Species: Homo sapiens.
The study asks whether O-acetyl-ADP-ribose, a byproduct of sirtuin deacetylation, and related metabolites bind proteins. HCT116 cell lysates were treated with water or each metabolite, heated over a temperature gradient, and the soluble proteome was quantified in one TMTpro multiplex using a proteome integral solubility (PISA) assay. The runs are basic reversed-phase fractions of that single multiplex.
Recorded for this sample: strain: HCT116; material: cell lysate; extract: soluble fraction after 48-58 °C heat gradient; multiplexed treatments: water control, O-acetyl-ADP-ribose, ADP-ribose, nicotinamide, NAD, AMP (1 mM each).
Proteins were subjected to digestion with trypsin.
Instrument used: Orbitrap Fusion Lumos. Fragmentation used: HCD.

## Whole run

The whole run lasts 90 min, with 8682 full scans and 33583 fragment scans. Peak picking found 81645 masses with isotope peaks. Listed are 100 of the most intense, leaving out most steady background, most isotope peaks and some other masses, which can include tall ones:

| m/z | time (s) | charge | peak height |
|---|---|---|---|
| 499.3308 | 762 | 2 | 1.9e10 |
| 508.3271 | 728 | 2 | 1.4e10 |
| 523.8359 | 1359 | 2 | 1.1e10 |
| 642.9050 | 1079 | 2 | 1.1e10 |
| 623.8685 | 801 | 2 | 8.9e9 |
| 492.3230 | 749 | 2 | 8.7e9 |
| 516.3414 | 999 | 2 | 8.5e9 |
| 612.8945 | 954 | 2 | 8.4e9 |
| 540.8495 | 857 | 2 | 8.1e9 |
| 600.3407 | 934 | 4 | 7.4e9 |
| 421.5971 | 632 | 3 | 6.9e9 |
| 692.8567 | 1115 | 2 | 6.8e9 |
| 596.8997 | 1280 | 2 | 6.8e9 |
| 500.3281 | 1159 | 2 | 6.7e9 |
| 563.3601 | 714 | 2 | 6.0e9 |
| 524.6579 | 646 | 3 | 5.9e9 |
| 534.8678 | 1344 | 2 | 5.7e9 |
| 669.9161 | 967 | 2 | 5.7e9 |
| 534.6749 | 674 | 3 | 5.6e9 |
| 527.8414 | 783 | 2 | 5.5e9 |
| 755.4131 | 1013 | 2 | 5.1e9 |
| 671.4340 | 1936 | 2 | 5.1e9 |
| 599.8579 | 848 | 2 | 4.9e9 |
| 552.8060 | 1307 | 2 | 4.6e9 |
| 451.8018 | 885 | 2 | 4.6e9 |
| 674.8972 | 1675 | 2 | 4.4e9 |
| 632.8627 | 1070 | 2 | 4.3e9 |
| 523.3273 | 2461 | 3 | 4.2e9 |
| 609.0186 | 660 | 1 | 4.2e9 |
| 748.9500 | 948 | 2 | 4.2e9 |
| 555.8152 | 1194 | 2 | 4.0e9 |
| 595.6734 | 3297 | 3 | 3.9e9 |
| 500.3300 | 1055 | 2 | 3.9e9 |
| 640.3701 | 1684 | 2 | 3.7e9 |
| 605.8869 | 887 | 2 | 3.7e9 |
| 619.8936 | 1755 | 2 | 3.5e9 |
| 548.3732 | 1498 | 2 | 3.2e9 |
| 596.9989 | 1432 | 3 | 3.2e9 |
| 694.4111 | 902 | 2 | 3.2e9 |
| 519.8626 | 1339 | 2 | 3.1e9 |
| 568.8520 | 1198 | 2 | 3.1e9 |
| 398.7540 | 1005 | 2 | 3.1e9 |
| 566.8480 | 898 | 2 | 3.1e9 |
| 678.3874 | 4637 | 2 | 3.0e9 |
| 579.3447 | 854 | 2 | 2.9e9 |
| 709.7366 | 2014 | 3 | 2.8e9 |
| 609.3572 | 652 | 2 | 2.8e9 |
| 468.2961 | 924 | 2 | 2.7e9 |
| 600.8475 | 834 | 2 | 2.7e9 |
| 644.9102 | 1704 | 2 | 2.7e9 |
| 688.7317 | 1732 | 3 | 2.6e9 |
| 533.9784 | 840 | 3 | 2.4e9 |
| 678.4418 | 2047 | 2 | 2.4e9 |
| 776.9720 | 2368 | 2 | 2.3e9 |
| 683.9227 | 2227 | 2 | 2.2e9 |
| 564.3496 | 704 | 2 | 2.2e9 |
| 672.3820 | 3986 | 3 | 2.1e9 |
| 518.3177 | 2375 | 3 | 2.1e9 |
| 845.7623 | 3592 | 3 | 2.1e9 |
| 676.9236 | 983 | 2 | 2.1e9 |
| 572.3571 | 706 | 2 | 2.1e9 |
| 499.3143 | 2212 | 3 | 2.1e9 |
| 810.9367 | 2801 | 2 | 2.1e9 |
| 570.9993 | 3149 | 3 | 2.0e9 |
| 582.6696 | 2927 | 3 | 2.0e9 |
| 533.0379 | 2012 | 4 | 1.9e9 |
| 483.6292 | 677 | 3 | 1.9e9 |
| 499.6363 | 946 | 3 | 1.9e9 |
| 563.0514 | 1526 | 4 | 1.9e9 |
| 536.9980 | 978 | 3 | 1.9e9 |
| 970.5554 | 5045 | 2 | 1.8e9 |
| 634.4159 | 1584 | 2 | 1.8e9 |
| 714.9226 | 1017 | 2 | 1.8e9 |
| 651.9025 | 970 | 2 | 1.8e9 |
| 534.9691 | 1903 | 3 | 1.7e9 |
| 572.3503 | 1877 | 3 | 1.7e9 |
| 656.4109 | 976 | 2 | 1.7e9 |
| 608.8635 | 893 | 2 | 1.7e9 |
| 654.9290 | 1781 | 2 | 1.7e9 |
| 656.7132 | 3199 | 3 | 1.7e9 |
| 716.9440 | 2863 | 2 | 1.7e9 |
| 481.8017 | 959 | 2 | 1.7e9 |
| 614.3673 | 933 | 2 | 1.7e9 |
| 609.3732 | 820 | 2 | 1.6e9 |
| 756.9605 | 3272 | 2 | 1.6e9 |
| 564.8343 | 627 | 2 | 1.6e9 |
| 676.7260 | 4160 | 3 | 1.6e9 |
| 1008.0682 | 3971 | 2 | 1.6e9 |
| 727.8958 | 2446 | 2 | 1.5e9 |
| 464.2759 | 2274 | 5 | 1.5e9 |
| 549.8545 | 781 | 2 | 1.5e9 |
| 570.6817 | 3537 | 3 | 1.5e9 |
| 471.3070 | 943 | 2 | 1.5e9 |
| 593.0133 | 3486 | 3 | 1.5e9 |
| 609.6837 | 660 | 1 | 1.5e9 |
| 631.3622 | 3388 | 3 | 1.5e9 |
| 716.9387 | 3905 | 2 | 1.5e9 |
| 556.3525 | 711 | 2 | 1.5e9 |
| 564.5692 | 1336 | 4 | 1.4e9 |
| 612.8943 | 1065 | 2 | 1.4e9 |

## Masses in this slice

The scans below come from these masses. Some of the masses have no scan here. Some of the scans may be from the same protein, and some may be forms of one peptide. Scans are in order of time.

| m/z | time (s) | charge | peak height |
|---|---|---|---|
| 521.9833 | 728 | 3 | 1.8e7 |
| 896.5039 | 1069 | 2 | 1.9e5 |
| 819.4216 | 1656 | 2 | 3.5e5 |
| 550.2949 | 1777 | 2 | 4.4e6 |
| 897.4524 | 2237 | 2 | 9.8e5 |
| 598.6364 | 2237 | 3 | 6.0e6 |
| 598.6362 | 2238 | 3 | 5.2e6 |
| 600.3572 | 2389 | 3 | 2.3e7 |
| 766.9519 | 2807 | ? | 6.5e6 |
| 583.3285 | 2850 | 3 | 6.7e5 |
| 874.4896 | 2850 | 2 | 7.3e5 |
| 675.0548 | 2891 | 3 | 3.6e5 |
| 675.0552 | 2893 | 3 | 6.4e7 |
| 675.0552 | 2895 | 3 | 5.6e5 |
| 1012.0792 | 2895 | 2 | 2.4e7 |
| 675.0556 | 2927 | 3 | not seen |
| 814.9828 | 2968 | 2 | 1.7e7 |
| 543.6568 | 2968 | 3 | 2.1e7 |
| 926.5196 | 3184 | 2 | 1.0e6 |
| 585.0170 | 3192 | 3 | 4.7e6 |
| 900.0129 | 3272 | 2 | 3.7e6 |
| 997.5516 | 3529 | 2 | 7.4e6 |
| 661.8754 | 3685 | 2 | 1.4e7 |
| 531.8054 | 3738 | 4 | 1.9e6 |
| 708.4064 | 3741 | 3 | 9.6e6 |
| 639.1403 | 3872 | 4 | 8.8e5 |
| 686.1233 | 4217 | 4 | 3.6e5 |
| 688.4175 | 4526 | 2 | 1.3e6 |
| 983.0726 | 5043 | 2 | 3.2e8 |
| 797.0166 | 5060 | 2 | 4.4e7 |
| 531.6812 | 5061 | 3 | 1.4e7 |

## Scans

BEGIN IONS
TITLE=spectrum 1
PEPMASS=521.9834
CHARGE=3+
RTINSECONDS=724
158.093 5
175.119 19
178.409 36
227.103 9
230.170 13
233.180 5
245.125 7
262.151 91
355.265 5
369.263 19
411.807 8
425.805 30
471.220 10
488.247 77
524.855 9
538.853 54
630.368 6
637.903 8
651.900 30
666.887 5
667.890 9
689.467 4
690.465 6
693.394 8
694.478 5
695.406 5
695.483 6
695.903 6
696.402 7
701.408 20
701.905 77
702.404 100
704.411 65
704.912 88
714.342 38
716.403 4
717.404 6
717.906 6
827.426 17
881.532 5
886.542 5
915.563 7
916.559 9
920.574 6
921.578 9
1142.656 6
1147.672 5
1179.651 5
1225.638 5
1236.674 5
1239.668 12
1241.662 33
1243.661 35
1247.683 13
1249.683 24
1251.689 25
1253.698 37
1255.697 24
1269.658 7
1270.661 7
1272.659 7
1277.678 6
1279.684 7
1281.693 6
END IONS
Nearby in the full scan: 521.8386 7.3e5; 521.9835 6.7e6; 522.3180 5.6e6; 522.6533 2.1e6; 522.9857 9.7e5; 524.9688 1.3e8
Fragment assignments:
- y1 +R, 175.119
- y2 +S, 262.151
- y4 +PE, 488.247
- y6 +PE, 714.342
- y7 +L, 827.426
- b1^2 +[TMTpro]-K[TMTpro], 369.263
- b2^2 +L, 425.805
- b4^2 +PE, 538.853
- b6^2 +PE, 651.900
- y1-NH3, 158.093
- y2-NH3, 245.125
- y4-NH3, 471.220
Ranking:
* [TMTpro]-K[TMTpro]LPEPESR - 99%
From: Cell surface glycoprotein MUC18 (MCAM, P43121)

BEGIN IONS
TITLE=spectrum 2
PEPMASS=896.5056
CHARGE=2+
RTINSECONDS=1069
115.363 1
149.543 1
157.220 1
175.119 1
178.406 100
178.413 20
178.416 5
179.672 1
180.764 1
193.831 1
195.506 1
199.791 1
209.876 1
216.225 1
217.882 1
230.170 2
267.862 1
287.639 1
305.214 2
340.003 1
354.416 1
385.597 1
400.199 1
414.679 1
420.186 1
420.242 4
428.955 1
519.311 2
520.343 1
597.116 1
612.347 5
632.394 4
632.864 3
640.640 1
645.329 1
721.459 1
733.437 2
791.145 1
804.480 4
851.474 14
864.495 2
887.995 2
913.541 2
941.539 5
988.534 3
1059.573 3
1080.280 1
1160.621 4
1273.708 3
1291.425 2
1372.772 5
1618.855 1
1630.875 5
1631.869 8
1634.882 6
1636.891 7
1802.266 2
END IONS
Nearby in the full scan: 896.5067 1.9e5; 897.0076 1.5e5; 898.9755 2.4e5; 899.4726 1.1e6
Fragment assignments:
- y1 +R, 175.119
- y6, 612.347
- y9 +PAA, 851.474
- y10 +H, 988.534
- y11 +A, 1059.573
- y12 +T, 1160.621
- y13 +L, 1273.708
- y14 +V, 1372.772
- b1 +[TMTpro]-D, 420.242
- b2 +V, 519.311
- b3 +L, 632.394
- b4 +T, 733.437
- b5 +A, 804.480
- b6 +H, 941.539
- a6, 913.541
- precursor-NH3^2, 887.995
- intact tag, 305.214
Ranking:
* [TMTpro]-DVLTAHPAAPGPVSR - 99%
From: SUN domain-containing protein 1 (SUN1, O94901)

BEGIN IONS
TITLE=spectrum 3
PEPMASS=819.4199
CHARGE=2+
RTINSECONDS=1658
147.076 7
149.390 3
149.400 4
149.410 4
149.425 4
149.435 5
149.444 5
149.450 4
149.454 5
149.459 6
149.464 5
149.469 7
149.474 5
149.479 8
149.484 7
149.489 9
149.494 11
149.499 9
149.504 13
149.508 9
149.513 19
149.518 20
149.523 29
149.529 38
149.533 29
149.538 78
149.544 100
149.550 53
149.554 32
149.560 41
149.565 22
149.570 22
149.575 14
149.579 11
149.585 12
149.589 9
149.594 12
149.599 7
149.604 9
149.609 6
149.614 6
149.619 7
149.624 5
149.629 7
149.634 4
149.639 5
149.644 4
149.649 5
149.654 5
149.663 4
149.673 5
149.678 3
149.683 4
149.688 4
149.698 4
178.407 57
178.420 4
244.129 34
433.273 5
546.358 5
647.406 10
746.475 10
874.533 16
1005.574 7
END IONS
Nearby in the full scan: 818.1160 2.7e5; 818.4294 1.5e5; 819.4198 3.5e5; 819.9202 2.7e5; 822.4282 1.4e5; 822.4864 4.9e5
Fragment assignments:
- y1 +Q, 147.076
- y2 +P, 244.129
- b1 +[TMTpro]-Q, 433.273
- b2 +L, 546.358
- b3 +T, 647.406
- b4 +V, 746.475
- b5 +Q, 874.533
- b6 +M, 1005.574
Ranking:
* [TMTpro]-QLTVQMM[Oxidation]QNPQ - 70%
From: Nucleosome assembly protein 1-like 1 (NAP1L1, P55209), if the peptide is right

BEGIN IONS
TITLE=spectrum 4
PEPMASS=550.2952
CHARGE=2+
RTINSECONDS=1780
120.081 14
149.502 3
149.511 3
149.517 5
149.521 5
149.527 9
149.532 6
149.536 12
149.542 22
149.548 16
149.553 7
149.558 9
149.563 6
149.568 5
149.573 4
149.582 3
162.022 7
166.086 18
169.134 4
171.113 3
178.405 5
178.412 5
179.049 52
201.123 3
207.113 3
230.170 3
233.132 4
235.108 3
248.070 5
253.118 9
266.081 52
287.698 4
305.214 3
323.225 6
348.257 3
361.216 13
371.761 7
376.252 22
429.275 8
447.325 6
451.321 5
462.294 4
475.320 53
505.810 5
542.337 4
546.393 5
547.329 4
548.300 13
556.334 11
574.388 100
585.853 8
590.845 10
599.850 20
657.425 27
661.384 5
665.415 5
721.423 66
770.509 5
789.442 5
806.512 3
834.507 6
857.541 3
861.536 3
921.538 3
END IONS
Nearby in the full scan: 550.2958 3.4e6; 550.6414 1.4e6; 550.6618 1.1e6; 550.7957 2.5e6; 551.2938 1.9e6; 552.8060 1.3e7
Fragment assignments:
- y1 +C[Carbamidomethyl], 179.049
- y2 +S, 266.081
- b1 +[TMTpro]-A, 376.252
- b2 +V, 475.320
- b3 +V, 574.388
- b4 +M[Oxidation], 721.423
- b5 +I, 834.507
- b6 +S, 921.538
- y2-H2O, 248.070
- b4-CH4SO, 657.425
- b5-CH4SO, 770.509
- b6-CH4SO, 857.541
- a1, 348.257
- a2, 447.325
- a3, 546.393
- a5, 806.512
- IS internal, 201.123
- intact tag, 305.214
Ranking:
* [TMTpro]-AVVM[Oxidation]ISC[Carbamidomethyl] - 99%
From: Cation-dependent mannose-6-phosphate receptor (M6PR, P20645)

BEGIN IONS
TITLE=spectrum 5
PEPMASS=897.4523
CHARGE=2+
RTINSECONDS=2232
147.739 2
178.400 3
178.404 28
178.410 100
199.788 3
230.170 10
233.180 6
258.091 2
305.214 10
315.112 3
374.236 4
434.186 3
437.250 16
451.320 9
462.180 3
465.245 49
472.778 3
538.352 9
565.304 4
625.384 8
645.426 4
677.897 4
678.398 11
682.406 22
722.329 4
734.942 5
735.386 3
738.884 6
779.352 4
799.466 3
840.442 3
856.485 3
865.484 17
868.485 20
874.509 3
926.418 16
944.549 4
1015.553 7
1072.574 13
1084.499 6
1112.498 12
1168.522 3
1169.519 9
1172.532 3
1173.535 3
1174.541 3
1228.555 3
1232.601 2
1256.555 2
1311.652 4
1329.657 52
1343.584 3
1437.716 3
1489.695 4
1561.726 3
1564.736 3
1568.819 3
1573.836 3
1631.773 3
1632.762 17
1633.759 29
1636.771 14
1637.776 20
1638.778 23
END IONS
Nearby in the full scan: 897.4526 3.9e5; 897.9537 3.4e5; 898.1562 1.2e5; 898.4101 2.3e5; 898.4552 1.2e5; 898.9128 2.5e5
Fragment assignments:
- y1 +K[TMTpro], 451.320
- y2 +S, 538.352
- y3 +S, 625.384
- y4 +G, 682.406
- y5 +W, 868.485
- y6 +F, 1015.553
- y7 +G, 1072.574
- y8 +C[Carbamidomethyl], 1232.601
- y9 +P, 1329.657
- b1 +[TMTpro]-C[Carbamidomethyl], 465.245
- b3 +PC[Carbamidomethyl], 722.329
- b4 +G, 779.352
- b5 +F, 926.418
- b6 +W, 1112.498
- b7 +G, 1169.519
- b8 +S, 1256.555
- b9 +S, 1343.584
- y9-H2O, 1311.652
- a1, 437.250
- a6, 1084.499
- a8, 1228.555
- PC[Carbamidomethyl] internal, 258.091
- PC[Carbamidomethyl]G internal, 315.112
- PC[Carbamidomethyl]GF internal, 462.180
- intact tag, 305.214
Ranking:
* [TMTpro]-C[Carbamidomethyl]PC[Carbamidomethyl]GFWGSSK[TMTpro] - 99%
From: AN1-type zinc finger protein 3 (ZFAND3, Q9H8U3)

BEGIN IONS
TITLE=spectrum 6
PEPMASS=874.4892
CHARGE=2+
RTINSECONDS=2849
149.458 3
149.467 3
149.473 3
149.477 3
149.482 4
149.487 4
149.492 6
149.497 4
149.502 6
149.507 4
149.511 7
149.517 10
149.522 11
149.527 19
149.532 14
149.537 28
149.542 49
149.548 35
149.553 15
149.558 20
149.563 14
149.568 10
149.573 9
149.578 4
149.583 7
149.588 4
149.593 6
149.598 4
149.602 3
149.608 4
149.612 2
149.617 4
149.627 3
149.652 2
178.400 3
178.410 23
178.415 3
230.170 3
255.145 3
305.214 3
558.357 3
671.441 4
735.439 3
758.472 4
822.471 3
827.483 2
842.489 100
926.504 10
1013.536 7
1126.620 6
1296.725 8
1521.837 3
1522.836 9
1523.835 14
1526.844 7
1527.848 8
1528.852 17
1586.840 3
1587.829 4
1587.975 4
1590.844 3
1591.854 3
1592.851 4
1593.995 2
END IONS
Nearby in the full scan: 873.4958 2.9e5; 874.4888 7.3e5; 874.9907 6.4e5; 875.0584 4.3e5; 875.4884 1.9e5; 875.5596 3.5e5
Fragment assignments:
- y10, 926.504
- y11 +S, 1013.536
- y12 +L, 1126.620
- y14 +GL, 1296.725
- b4, 735.439
- b5 +S, 822.471
- y2-NH3, 255.145
- b3-CH4SO, 558.357
- b4-CH4SO, 671.441
- b5-CH4SO, 758.472
- precursor-CH4SO^2, 842.489
- intact tag, 305.214
Ranking:
* [TMTpro]-M[Oxidation]GLLSPSGIGGVSPR - 90%
From: Protein Smaug homolog 2 (SAMD4B, Q5PRF9)

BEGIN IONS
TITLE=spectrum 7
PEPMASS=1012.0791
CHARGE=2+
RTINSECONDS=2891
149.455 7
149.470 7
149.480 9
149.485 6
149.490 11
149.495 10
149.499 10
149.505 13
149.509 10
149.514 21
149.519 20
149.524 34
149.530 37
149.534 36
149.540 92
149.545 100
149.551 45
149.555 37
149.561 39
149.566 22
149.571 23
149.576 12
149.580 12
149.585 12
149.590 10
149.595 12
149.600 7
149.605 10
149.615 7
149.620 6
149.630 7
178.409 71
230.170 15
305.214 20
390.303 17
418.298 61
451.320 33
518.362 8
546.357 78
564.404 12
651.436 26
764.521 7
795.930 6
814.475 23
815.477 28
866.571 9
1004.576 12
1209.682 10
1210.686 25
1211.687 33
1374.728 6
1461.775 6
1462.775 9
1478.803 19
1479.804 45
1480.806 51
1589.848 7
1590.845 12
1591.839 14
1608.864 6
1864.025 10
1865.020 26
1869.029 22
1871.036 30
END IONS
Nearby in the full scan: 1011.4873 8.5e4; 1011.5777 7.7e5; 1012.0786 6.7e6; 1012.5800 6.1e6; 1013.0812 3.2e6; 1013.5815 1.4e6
Fragment assignments:
- y1 +K[TMTpro], 451.320
- y2 +L, 564.404
- y3 +S, 651.436
- y4 +L, 764.521
- y8, 1209.682
- b1 +[TMTpro]-I, 418.298
- b2 +Q, 546.357
- b5 +PGN, 814.475
- a1, 390.303
- a2, 518.362
- intact tag, 305.214
Ranking:
* [TMTpro]-IQPGNPSC[Carbamidomethyl]TLSLK[TMTpro] - 99%
From: a variant or close relative of AP-2 complex subunit beta (AP2B1, P63010)

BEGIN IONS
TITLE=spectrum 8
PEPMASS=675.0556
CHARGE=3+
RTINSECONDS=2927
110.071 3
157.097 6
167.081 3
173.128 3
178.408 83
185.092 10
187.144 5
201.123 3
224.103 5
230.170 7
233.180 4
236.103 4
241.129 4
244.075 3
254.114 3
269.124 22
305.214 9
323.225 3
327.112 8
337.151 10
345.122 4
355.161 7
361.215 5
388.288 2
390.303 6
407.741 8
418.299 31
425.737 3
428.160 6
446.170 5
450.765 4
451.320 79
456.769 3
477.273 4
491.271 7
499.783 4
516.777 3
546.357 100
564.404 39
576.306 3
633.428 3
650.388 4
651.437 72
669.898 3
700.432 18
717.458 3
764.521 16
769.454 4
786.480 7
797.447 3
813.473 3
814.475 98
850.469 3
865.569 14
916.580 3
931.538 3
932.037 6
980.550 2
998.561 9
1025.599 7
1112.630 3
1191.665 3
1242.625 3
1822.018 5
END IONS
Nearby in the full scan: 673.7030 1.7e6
Same neutral mass as scan 7, at another charge. Recurring here: that scan's b1, b2, b5, y1, y2, y3 and y4.
Fragment assignments:
- y1 +K[TMTpro], 451.320
- y2 +L, 564.404
- y3 +S, 651.437
- y4 +L, 764.521
- y5 +T, 865.569
- y6 +C[Carbamidomethyl], 1025.599
- y7 +S, 1112.630
- b1 +[TMTpro]-I, 418.299
- b2 +Q, 546.357
- b4 +PG, 700.432
- b5 +N, 814.475
- b7 +PS, 998.561
- y3-H2O, 633.428
- y8-H2O, 1191.665
- b5-NH3, 797.447
- b7-H2O, 980.550
- a1, 390.303
- a5, 786.480
- PS-CO internal, 157.097
- PS-H2O internal, 167.081
- LS-CO internal, 173.128
- PS internal, 185.092
- LS internal, 201.123
- PGN internal, 269.124
- PSC[Carbamidomethyl]-H2O internal, 327.112
- PSC[Carbamidomethyl] internal, 345.122
- PSC[Carbamidomethyl]T internal, 446.170
- intact tag, 305.214
Ranking:
* [TMTpro]-IQPGNPSC[Carbamidomethyl]TLSLK[TMTpro] - 99%
From: a variant or close relative of AP-2 complex subunit beta (AP2B1, P63010)

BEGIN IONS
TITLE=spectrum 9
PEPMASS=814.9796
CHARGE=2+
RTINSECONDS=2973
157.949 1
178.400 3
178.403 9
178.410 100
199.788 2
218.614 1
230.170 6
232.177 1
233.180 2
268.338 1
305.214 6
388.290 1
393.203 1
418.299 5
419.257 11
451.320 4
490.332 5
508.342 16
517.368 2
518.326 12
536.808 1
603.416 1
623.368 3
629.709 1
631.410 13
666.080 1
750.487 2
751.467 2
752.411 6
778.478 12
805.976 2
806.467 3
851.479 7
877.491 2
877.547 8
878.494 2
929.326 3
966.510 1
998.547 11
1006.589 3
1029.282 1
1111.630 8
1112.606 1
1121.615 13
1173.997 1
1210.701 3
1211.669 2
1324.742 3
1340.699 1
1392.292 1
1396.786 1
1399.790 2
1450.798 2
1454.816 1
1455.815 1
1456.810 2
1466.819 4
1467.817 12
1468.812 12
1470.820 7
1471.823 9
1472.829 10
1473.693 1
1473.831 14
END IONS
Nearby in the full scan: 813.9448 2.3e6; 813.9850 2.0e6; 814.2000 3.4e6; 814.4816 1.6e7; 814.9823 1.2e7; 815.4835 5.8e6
Fragment assignments:
- y1 +K[TMTpro], 451.320
- y2 +G, 508.342
- y3 +D, 623.368
- y4 +E, 752.411
- y5 +V, 851.479
- y6 +F, 998.547
- y7 +L, 1111.630
- y8 +V, 1210.701
- b1 +[TMTpro]-N, 419.257
- b2 +V, 518.326
- b3 +L, 631.410
- b4 +F, 778.478
- b5 +V, 877.547
- b6 +E, 1006.589
- b7 +D, 1121.615
- a2, 490.332
- a3, 603.416
- a4, 750.487
- precursor-H2O^2, 805.976
- precursor-NH3^2, 806.467
- intact tag, 305.214
Ranking:
* [TMTpro]-NVLFVEDGK[TMTpro] - 99%
From: AP-2 complex subunit beta (AP2B1, P63010)

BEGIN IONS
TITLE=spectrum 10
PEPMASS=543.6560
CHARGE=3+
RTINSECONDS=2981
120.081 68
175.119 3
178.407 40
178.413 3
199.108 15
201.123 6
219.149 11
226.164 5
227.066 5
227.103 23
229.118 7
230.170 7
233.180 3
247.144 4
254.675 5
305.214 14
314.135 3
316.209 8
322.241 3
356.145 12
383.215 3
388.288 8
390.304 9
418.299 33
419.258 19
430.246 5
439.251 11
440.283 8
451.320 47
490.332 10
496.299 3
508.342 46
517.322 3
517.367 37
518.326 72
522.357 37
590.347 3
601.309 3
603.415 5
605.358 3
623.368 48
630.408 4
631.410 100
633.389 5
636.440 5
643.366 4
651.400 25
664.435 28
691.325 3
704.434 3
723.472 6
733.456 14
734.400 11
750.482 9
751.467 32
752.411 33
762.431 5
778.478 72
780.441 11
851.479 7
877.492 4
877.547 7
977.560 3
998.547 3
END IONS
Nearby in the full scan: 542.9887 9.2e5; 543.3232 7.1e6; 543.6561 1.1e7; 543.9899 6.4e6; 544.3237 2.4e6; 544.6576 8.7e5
Same neutral mass as scan 9, at another charge and at about the same time. The peaks in common include that scan's b4, b5, y1, y2, y3, y4, y5 and y6.
Fragment assignments:
- y1 +K[TMTpro], 451.320
- y1^2, 226.164
- y2 +G, 508.342
- y2^2, 254.675
- y3 +D, 623.368
- y4 +E, 752.411
- y5 +V, 851.479
- y6 +F, 998.547
- b1 +[TMTpro]-N, 419.258
- b2 +V, 518.326
- b3 +L, 631.410
- b4 +F, 778.478
- b5 +V, 877.547
- y3-H2O, 605.358
- y4-H2O, 734.400
- a2, 490.332
- a3, 603.415
- a4, 750.482
- VE-CO internal, 201.123
- FV-CO internal, 219.149
- VE internal, 229.118
- FV internal, 247.144
- imm(F), 120.081
- intact tag, 305.214
Ranking:
* [TMTpro]-NVLFVEDGK[TMTpro] - 99%
From: AP-2 complex subunit beta (AP2B1, P63010)

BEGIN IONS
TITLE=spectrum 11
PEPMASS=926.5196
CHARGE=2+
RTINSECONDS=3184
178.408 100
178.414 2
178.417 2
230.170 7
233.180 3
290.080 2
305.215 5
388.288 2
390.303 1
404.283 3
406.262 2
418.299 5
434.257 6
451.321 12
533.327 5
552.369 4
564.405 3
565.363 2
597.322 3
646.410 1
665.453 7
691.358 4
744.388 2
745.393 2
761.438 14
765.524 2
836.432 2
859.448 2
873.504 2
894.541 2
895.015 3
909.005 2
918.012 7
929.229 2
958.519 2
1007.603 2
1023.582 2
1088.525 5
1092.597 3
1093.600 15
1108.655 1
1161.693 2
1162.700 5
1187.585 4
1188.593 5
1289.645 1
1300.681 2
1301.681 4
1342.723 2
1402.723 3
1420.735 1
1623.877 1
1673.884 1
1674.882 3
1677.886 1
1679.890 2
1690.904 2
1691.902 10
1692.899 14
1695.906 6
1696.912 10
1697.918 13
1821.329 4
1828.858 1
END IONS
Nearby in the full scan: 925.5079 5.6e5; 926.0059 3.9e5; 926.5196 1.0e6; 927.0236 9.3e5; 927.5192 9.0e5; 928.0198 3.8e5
Fragment assignments:
- y1 +K[TMTpro], 451.321
- y2 +T, 552.369
- y3 +L, 665.453
- y6 +NEV, 1007.603
- y7 +T, 1108.655
- b1 +[TMTpro]-E, 434.257
- b2 +Y, 597.322
- b3 +F, 744.388
- b6 +TNE, 1088.525
- b7 +V, 1187.585
- b8 +L, 1300.681
- a1, 406.262
- precursor-NH3^2, 918.012
- intact tag, 305.215
- b7 M+1, 1188.593
Ranking:
* [TMTpro]-EYFTNEVLTK[TMTpro] - 99%
From: Nucleosome assembly protein 1-like 1 (NAP1L1, P55209)

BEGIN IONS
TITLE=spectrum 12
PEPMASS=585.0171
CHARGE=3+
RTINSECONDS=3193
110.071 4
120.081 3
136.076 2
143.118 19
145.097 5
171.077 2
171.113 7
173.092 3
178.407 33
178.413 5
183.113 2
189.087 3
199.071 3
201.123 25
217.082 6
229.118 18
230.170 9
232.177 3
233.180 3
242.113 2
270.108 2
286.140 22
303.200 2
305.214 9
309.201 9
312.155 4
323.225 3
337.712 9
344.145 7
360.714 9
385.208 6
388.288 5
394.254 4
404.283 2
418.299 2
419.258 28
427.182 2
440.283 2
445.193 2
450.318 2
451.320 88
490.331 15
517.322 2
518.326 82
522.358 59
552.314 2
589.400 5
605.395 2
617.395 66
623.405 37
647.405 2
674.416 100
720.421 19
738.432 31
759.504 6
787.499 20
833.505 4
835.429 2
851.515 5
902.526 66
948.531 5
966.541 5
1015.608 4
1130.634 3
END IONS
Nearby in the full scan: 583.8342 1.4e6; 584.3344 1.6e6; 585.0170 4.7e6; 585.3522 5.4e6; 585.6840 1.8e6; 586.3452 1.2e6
Fragment assignments:
- y1 +K[TMTpro], 451.320
- y2 +A, 522.358
- y3 +T, 623.405
- y4 +D, 738.432
- y5 +L, 851.515
- y6 +D, 966.541
- b1 +[TMTpro]-N, 419.258
- b2 +V, 518.326
- b3 +V, 617.395
- b4 +G, 674.416
- b5 +I, 787.499
- b6 +D, 902.526
- b7 +L, 1015.608
- b8 +D, 1130.634
- y3-H2O, 605.395
- y3-H2O^2, 303.200
- y4-H2O, 720.421
- y4-H2O^2, 360.714
- y5-H2O, 833.505
- y6-H2O, 948.531
- a2, 490.331
- a3, 589.400
- a5, 759.504
- GI-CO internal, 143.118
- TA-CO internal, 145.097
- GI internal, 171.113
- TA internal, 173.092
- DT-CO internal, 189.087
- DT-H2O internal, 199.071
- ID-CO internal, 201.123
- DT internal, 217.082
- ID internal, 229.118
- GID internal, 286.140
- DLD internal, 344.145
- VGID internal, 385.208
- DLDT internal, 445.193
- intact tag, 305.214
Ranking:
* [TMTpro]-NVVGIDLDTAK[TMTpro] - 99%
From: Lysine-specific demethylase 3A (KDM3A, Q9Y4C1)

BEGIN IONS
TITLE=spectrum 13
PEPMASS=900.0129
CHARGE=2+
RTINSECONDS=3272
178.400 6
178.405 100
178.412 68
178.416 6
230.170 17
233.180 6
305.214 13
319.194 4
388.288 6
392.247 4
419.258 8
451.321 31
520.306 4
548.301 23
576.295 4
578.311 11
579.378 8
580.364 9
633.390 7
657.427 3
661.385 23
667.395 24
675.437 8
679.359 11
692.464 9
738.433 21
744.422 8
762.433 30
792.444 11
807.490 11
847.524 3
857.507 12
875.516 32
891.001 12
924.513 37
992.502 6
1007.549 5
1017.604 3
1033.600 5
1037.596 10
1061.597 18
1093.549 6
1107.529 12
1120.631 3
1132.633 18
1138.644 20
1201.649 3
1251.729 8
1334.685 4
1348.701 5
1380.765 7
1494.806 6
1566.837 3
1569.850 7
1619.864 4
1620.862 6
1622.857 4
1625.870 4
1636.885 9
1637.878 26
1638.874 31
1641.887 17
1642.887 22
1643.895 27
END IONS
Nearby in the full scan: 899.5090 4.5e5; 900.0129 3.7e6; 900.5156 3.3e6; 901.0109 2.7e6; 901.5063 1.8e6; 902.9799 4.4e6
Fragment assignments:
- y1 +K[TMTpro], 451.321
- y2 +E, 580.364
- y3 +S, 667.395
- y4 +A, 738.433
- y5 +W, 924.513
- y6 +I, 1037.596
- y7 +T, 1138.644
- y8 +I, 1251.729
- y9 +E, 1380.765
- b1 +[TMTpro]-N, 419.258
- b2 +E, 548.301
- b3 +I, 661.385
- b4 +T, 762.433
- b5 +I, 875.516
- b6 +W, 1061.597
- b7 +A, 1132.633
- b9 +SE, 1348.701
- y7-H2O, 1120.631
- b4-H2O, 744.422
- b5-H2O, 857.507
- b8-H2O, 1201.649
- a2, 520.306
- a3, 633.390
- a5, 847.524
- a6, 1033.600
- intact tag, 305.214
Ranking:
* [TMTpro]-NEITIWASEK[TMTpro] - 99%
From: Lysophospholipase D GDPD3 (GDPD3, Q7L5L3)

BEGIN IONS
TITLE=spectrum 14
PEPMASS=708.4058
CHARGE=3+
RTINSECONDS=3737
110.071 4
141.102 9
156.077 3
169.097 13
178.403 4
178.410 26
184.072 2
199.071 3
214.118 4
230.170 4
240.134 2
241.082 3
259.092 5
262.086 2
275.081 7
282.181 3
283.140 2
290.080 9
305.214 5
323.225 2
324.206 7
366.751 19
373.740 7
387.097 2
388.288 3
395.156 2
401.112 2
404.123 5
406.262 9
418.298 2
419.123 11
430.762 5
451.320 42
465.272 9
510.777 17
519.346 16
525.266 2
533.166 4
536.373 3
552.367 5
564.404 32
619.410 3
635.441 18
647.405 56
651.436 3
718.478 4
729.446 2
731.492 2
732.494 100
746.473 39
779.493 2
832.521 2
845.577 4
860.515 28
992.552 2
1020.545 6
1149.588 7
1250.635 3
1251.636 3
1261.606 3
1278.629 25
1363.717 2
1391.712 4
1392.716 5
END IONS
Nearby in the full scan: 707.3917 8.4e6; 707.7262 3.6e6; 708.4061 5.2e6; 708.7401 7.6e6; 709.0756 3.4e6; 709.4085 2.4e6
Fragment assignments:
- y1 +K[TMTpro], 451.320
- y2 +L, 564.404
- y3 +A, 635.441
- y4 +P, 732.494
- y4^2, 366.751
- y5 +I, 845.577
- b1 +[TMTpro]-T, 406.262
- b2 +L, 519.346
- b3 +Q, 647.405
- b4 +V, 746.473
- b5 +N, 860.515
- b6 +C[Carbamidomethyl], 1020.545
- b7 +E, 1149.588
- b8 +E, 1278.629
- b9 +I, 1391.712
- b4-NH3, 729.446
- b8-NH3, 1261.606
- a3, 619.410
- a4, 718.478
- a5, 832.521
- a6, 992.552
- a8, 1250.635
- a9, 1363.717
- PA-CO internal, 141.102
- PA internal, 169.097
- VN internal, 214.118
- EE-H2O internal, 241.082
- EE internal, 259.092
- C[Carbamidomethyl]E-CO internal, 262.086
- NC[Carbamidomethyl] internal, 275.081
- IPA internal, 282.181
- C[Carbamidomethyl]E internal, 290.080
- C[Carbamidomethyl]EE-H2O internal, 401.112
- NC[Carbamidomethyl]E internal, 404.123
- C[Carbamidomethyl]EE internal, 419.123
- NC[Carbamidomethyl]EE internal, 533.166
- intact tag, 305.214
- a8 M+1, 1251.636
- b9 M+1, 1392.716
Ranking:
* [TMTpro]-TLQVNC[Carbamidomethyl]EEIPALK[TMTpro] - 99%
From: Lysine-specific demethylase 3A (KDM3A, Q9Y4C1)

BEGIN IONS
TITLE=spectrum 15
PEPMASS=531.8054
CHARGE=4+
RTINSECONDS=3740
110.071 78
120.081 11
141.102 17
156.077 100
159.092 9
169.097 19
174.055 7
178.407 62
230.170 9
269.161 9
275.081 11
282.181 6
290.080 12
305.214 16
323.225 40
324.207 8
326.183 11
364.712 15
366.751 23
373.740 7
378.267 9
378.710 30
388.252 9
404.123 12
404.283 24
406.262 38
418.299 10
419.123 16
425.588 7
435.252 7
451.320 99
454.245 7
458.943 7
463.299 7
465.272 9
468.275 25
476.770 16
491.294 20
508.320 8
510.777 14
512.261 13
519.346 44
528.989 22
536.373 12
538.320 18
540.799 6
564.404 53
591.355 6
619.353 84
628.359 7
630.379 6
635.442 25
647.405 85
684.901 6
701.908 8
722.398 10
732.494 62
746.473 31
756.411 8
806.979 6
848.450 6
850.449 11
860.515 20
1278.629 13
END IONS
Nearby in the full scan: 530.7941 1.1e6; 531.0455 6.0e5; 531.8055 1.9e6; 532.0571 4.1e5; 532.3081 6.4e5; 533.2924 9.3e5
Fragment assignments:
- y1 +K[TMTpro], 451.320
- y2 +L, 564.404
- y3 +A, 635.442
- y4 +P, 732.494
- y4^2, 366.751
- b1 +[TMTpro]-T, 406.262
- b2 +L, 519.346
- b3 +Q, 647.405
- b4 +V, 746.473
- b5 +N, 860.515
- b8 +C[Carbamidomethyl]EE, 1278.629
- b3-NH3, 630.379
- a1, 378.267
- IPA internal, 282.181
- NC[Carbamidomethyl]E internal, 404.123
- C[Carbamidomethyl]EE internal, 419.123
- intact tag, 305.214
Ranking:
* [TMTpro]-TLQVNC[Carbamidomethyl]EEIPALK[TMTpro] with an M+1 precursor - 99%
From: Lysine-specific demethylase 3A (KDM3A, Q9Y4C1)

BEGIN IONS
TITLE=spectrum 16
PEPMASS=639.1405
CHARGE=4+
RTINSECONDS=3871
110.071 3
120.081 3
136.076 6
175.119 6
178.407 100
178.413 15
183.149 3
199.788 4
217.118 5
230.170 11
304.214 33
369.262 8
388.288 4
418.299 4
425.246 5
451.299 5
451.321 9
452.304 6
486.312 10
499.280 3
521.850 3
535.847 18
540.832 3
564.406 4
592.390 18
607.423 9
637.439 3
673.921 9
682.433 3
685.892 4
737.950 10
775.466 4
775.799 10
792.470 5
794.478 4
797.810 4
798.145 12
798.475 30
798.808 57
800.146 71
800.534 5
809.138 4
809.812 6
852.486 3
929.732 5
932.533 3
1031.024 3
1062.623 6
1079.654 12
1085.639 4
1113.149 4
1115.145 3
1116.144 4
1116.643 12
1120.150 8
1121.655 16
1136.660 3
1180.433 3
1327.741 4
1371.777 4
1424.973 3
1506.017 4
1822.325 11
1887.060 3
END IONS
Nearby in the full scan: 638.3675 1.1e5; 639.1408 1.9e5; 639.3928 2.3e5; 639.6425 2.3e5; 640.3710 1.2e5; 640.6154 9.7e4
Fragment assignments:
- y1 +R, 175.119
- y2 +K[TMTpro], 607.423
- y2^2, 304.214
- y6, 1079.654
- y8^2 +YQ, 685.892
- b1^2 +[TMTpro]-K[TMTpro], 369.262
- b3^2 +YA, 486.312
- b4^2 +V, 535.847
- b5^2 +L, 592.390
- b6^2 +Y, 673.921
- b7^2 +Q, 737.950
- y4-NH3, 852.486
- y6-NH3, 1062.623
- imm(F), 120.081
- imm(Y), 136.076
Ranking:
* [TMTpro]-K[TMTpro]YAVLYQPLFDK[TMTpro]R - 95%
From: Nucleosome assembly protein 1-like 1 (NAP1L1, P55209)

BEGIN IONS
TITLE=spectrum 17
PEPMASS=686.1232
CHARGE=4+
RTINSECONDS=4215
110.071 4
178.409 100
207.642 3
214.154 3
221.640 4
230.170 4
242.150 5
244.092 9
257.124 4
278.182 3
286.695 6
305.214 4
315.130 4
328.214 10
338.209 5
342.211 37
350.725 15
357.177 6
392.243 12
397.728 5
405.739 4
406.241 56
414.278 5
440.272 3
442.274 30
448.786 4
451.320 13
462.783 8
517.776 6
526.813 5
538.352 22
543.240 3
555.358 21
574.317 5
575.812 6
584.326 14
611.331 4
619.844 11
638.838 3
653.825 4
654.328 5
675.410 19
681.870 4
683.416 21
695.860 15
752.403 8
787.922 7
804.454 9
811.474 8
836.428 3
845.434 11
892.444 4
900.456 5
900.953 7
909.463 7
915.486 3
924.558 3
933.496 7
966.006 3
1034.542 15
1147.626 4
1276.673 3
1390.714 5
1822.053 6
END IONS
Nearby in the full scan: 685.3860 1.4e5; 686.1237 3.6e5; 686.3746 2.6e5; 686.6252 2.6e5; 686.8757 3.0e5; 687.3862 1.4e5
Fragment assignments:
- y1 +K[TMTpro], 451.320
- y2 +S, 538.352
- y3 +H, 675.410
- y3^2, 338.209
- y4 +E, 804.454
- y5 +E, 933.496
- y6 +T, 1034.542
- y6^2, 517.776
- y7 +L, 1147.626
- y7^2, 574.317
- y8 +E, 1276.673
- y8^2, 638.838
- y9 +N, 1390.714
- y9^2, 695.860
- y10^2 +L, 752.403
- y11^2 +A, 787.922
- y12^2 +D, 845.434
- y13^2 +Q, 909.463
- y14^2 +L, 966.006
- b1 +[TMTpro]-H, 442.274
- b1^2, 221.640
- b2 +L, 555.358
- b2^2, 278.182
- b3 +Q, 683.416
- b3^2, 342.211
- b4 +Q, 811.474
- b4^2, 406.241
- b5 +L, 924.558
- b5^2, 462.783
- b6^2 +Q, 526.813
- b7^2 +D, 584.326
- b8^2 +A, 619.844
- y5-H2O, 915.486
- y12-H2O^2, 836.428
- y13-H2O^2, 900.456
- y13-NH3^2, 900.953
- b4-NH3^2, 397.728
- b7-NH3^2, 575.812
- b8-NH3^2, 611.331
- a1, 414.278
- precursor-NH3^4, 681.870
- LQ-CO internal, 214.154
- LQ internal, 242.150
- QD internal, 244.092
- QQ internal, 257.124
- QDA internal, 315.130
- LQD internal, 357.177
- imm(H), 110.071
- intact tag, 305.214
Ranking:
* [TMTpro]-HLQQLQDALNELTEEHSK[TMTpro] - 99%
From: Nuclear mitotic apparatus protein 1 (NUMA1, Q14980)

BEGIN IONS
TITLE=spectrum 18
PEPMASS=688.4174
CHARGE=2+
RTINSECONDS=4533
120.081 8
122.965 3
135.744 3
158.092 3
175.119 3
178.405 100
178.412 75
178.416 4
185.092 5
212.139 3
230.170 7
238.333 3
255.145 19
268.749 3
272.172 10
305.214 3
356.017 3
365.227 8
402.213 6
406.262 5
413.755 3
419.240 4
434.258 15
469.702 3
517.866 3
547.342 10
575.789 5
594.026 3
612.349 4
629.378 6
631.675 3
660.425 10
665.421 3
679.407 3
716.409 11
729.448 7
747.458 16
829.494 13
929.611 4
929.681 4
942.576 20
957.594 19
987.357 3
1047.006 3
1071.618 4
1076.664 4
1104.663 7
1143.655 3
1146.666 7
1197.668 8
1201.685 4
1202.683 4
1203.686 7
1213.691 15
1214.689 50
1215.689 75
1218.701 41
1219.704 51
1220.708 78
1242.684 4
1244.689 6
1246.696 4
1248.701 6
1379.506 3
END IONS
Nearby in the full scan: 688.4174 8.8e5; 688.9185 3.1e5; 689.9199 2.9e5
Fragment assignments:
- y1 +R, 175.119
- y2 +P, 272.172
- y3 +F, 419.240
- y5 +PL, 629.378
- y6 +S, 716.409
- y7 +L, 829.494
- y8 +I, 942.576
- b1 +[TMTpro]-E, 434.258
- b2 +I, 547.342
- b3 +L, 660.425
- b4 +S, 747.458
- b6 +PL, 957.594
- b7 +F, 1104.663
- y1-NH3, 158.092
- y2-NH3, 255.145
- y3-NH3, 402.213
- y5-NH3, 612.349
- b4-H2O, 729.448
- a1, 406.262
- a7, 1076.664
- precursor-H2O^2, 679.407
- imm(F), 120.081
- intact tag, 305.214
Ranking:
* [TMTpro]-EILSPLFPR - 99%
From: Protein TASOR 2 (TASOR2, Q5VWN6)

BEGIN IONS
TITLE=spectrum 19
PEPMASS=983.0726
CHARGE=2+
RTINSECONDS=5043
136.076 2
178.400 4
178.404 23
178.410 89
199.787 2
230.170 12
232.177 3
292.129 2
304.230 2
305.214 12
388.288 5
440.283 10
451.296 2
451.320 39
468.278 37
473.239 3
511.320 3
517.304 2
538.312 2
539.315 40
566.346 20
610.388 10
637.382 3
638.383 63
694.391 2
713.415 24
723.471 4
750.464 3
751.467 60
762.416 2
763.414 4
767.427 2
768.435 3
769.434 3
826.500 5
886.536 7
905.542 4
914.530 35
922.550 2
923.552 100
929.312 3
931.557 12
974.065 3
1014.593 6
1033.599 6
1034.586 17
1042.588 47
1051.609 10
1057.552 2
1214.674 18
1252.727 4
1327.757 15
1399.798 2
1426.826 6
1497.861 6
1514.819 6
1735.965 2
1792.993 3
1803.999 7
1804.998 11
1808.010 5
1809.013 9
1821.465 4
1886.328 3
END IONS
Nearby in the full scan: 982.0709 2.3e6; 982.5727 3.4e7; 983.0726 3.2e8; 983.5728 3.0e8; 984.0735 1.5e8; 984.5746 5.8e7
Fragment assignments:
- y1 +K[TMTpro], 451.320
- y2 +D, 566.346
- y3 +F, 713.415
- y4 +L, 826.500
- y5 +P, 923.552
- y6 +Q, 1051.609
- y7 +Y, 1214.674
- y8 +L, 1327.757
- y9 +V, 1426.826
- y10 +A, 1497.861
- b1 +[TMTpro]-Y, 468.278
- b2 +A, 539.315
- b3 +V, 638.383
- b4 +L, 751.467
- b5 +Y, 914.530
- b6 +Q, 1042.588
- b8 +PL, 1252.727
- b9 +F, 1399.798
- b10 +D, 1514.819
- y5-H2O, 905.542
- y6-H2O, 1033.599
- y6-NH3, 1034.586
- y6-H2O^2, 517.304
- a1, 440.283
- a2, 511.320
- a3, 610.388
- a4, 723.471
- a5, 886.536
- a6, 1014.593
- precursor-H2O^2, 974.065
- YQ internal, 292.129
- PLFD internal, 473.239
- imm(Y), 136.076
- intact tag, 305.214
Ranking:
* [TMTpro]-YAVLYQPLFDK[TMTpro] - 99%
From: Nucleosome assembly protein 1-like 1 (NAP1L1, P55209)

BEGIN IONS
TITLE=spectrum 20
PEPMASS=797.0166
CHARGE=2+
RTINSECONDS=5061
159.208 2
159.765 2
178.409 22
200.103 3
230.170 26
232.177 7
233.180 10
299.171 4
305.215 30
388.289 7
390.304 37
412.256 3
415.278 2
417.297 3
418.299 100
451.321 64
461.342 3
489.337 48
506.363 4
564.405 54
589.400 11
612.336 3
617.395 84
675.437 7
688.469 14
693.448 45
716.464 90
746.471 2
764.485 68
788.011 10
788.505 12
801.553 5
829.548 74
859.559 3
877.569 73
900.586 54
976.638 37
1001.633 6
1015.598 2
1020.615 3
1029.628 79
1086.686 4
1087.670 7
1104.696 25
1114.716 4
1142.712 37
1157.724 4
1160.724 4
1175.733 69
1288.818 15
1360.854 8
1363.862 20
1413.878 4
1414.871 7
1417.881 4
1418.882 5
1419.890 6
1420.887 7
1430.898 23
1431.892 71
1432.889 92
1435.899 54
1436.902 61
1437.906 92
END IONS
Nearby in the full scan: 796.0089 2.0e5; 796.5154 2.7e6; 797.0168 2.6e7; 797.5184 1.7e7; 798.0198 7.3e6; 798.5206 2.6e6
Fragment assignments:
- y1 +K[TMTpro], 451.321
- y2 +L, 564.405
- y3 +E, 693.448
- y4 +A, 764.485
- y5 +L, 877.569
- y6 +V, 976.638
- y7 +Q, 1104.696
- y8 +A, 1175.733
- b1 +[TMTpro]-I, 418.299
- b2 +A, 489.337
- b3 +Q, 617.395
- b4 +V, 716.464
- b5 +L, 829.548
- b6 +A, 900.586
- b7 +E, 1029.628
- b8 +L, 1142.712
- y3-H2O, 675.437
- y4-H2O, 746.471
- y5-H2O, 859.559
- y7-H2O, 1086.686
- y7-NH3, 1087.670
- y8-H2O, 1157.724
- a1, 390.304
- a2, 461.342
- a3, 589.400
- a4, 688.469
- a5, 801.553
- a7, 1001.633
- a8, 1114.716
- precursor-H2O^2, 788.011
- precursor-NH3^2, 788.505
- AQ internal, 200.103
- AQV internal, 299.171
- AQVL internal, 412.256
- intact tag, 305.215
Ranking:
* [TMTpro]-IAQVLAELK[TMTpro] - 99%
From: AP-2 complex subunit beta (AP2B1, P63010) (or a close relative)

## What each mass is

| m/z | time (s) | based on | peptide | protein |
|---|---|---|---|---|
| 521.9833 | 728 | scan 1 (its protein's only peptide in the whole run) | [TMTpro]-K[TMTpro]LPEPESR | MCAM (rests on one peptide) |
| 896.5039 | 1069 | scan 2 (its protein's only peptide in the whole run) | [TMTpro]-DVLTAHPAAPGPVSR | SUN1 (rests on one peptide) |
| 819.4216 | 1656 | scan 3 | [TMTpro]-QLTVQMM[Oxidation]QNPQ (uncertain) | NAP1L1, if the peptide is right |
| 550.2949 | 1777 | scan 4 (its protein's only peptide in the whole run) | [TMTpro]-AVVM[Oxidation]ISC[Carbamidomethyl] | M6PR (rests on one peptide) |
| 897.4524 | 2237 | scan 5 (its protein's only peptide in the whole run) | [TMTpro]-C[Carbamidomethyl]PC[Carbamidomethyl]GFWGSSK[TMTpro] | ZFAND3 (rests on one peptide) |
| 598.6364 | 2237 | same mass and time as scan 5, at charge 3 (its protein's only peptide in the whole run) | [TMTpro]-C[Carbamidomethyl]PC[Carbamidomethyl]GFWGSSK[TMTpro] | ZFAND3 (rests on one peptide) |
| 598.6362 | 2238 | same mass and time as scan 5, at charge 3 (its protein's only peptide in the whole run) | [TMTpro]-C[Carbamidomethyl]PC[Carbamidomethyl]GFWGSSK[TMTpro] | ZFAND3 (rests on one peptide) |
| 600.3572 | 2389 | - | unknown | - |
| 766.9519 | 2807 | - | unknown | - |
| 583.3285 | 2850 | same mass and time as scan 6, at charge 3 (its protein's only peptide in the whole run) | [TMTpro]-M[Oxidation]GLLSPSGIGGVSPR | SAMD4B (rests on one peptide) |
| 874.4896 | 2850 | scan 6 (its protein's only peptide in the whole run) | [TMTpro]-M[Oxidation]GLLSPSGIGGVSPR | SAMD4B (rests on one peptide) |
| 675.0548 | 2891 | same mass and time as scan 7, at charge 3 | [TMTpro]-IQPGNPSC[Carbamidomethyl]TLSLK[TMTpro] | a variant or close relative of AP2B1 |
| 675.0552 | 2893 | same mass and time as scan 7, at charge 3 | [TMTpro]-IQPGNPSC[Carbamidomethyl]TLSLK[TMTpro] | a variant or close relative of AP2B1 |
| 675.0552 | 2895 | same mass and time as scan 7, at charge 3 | [TMTpro]-IQPGNPSC[Carbamidomethyl]TLSLK[TMTpro] | a variant or close relative of AP2B1 |
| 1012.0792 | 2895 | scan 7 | [TMTpro]-IQPGNPSC[Carbamidomethyl]TLSLK[TMTpro] | a variant or close relative of AP2B1 |
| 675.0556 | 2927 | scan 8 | [TMTpro]-IQPGNPSC[Carbamidomethyl]TLSLK[TMTpro] | a variant or close relative of AP2B1 |
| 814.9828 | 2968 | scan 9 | [TMTpro]-NVLFVEDGK[TMTpro] | AP2B1 |
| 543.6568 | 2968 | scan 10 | [TMTpro]-NVLFVEDGK[TMTpro] | AP2B1 |
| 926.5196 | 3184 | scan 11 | [TMTpro]-EYFTNEVLTK[TMTpro] | NAP1L1 |
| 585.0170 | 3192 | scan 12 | [TMTpro]-NVVGIDLDTAK[TMTpro] | KDM3A |
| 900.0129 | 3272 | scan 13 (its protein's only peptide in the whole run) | [TMTpro]-NEITIWASEK[TMTpro] | GDPD3 (rests on one peptide) |
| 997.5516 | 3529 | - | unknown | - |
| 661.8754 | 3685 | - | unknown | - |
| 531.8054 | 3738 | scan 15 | [TMTpro]-TLQVNC[Carbamidomethyl]EEIPALK[TMTpro] with an M+1 precursor | KDM3A |
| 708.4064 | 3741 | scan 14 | [TMTpro]-TLQVNC[Carbamidomethyl]EEIPALK[TMTpro] | KDM3A |
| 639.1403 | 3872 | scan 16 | [TMTpro]-K[TMTpro]YAVLYQPLFDK[TMTpro]R | NAP1L1 |
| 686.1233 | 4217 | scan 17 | [TMTpro]-HLQQLQDALNELTEEHSK[TMTpro] | NUMA1 |
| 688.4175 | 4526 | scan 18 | [TMTpro]-EILSPLFPR | TASOR2 |
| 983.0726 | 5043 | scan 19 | [TMTpro]-YAVLYQPLFDK[TMTpro] | NAP1L1 |
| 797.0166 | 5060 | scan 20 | [TMTpro]-IAQVLAELK[TMTpro] | AP2B1 (or a close relative) |
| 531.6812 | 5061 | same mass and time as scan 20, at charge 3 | [TMTpro]-IAQVLAELK[TMTpro] | AP2B1 (or a close relative) |

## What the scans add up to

- Scans 7, 8, 9, 10 and 20: 3 peptides of AP-2 complex subunit beta (AP2B1, P63010) or of its close relatives.
- Scans 11, 16 and 19: 3 peptides of Nucleosome assembly protein 1-like 1 (NAP1L1, P55209). These scans cover residues 105-117 and 222-231 of its 391 residues. Scan 3 may belong here too.
- Scans 12, 14 and 15: 2 peptides of Lysine-specific demethylase 3A (KDM3A, Q9Y4C1). These scans cover residues 220-232 and 609-619 of its 1321 residues.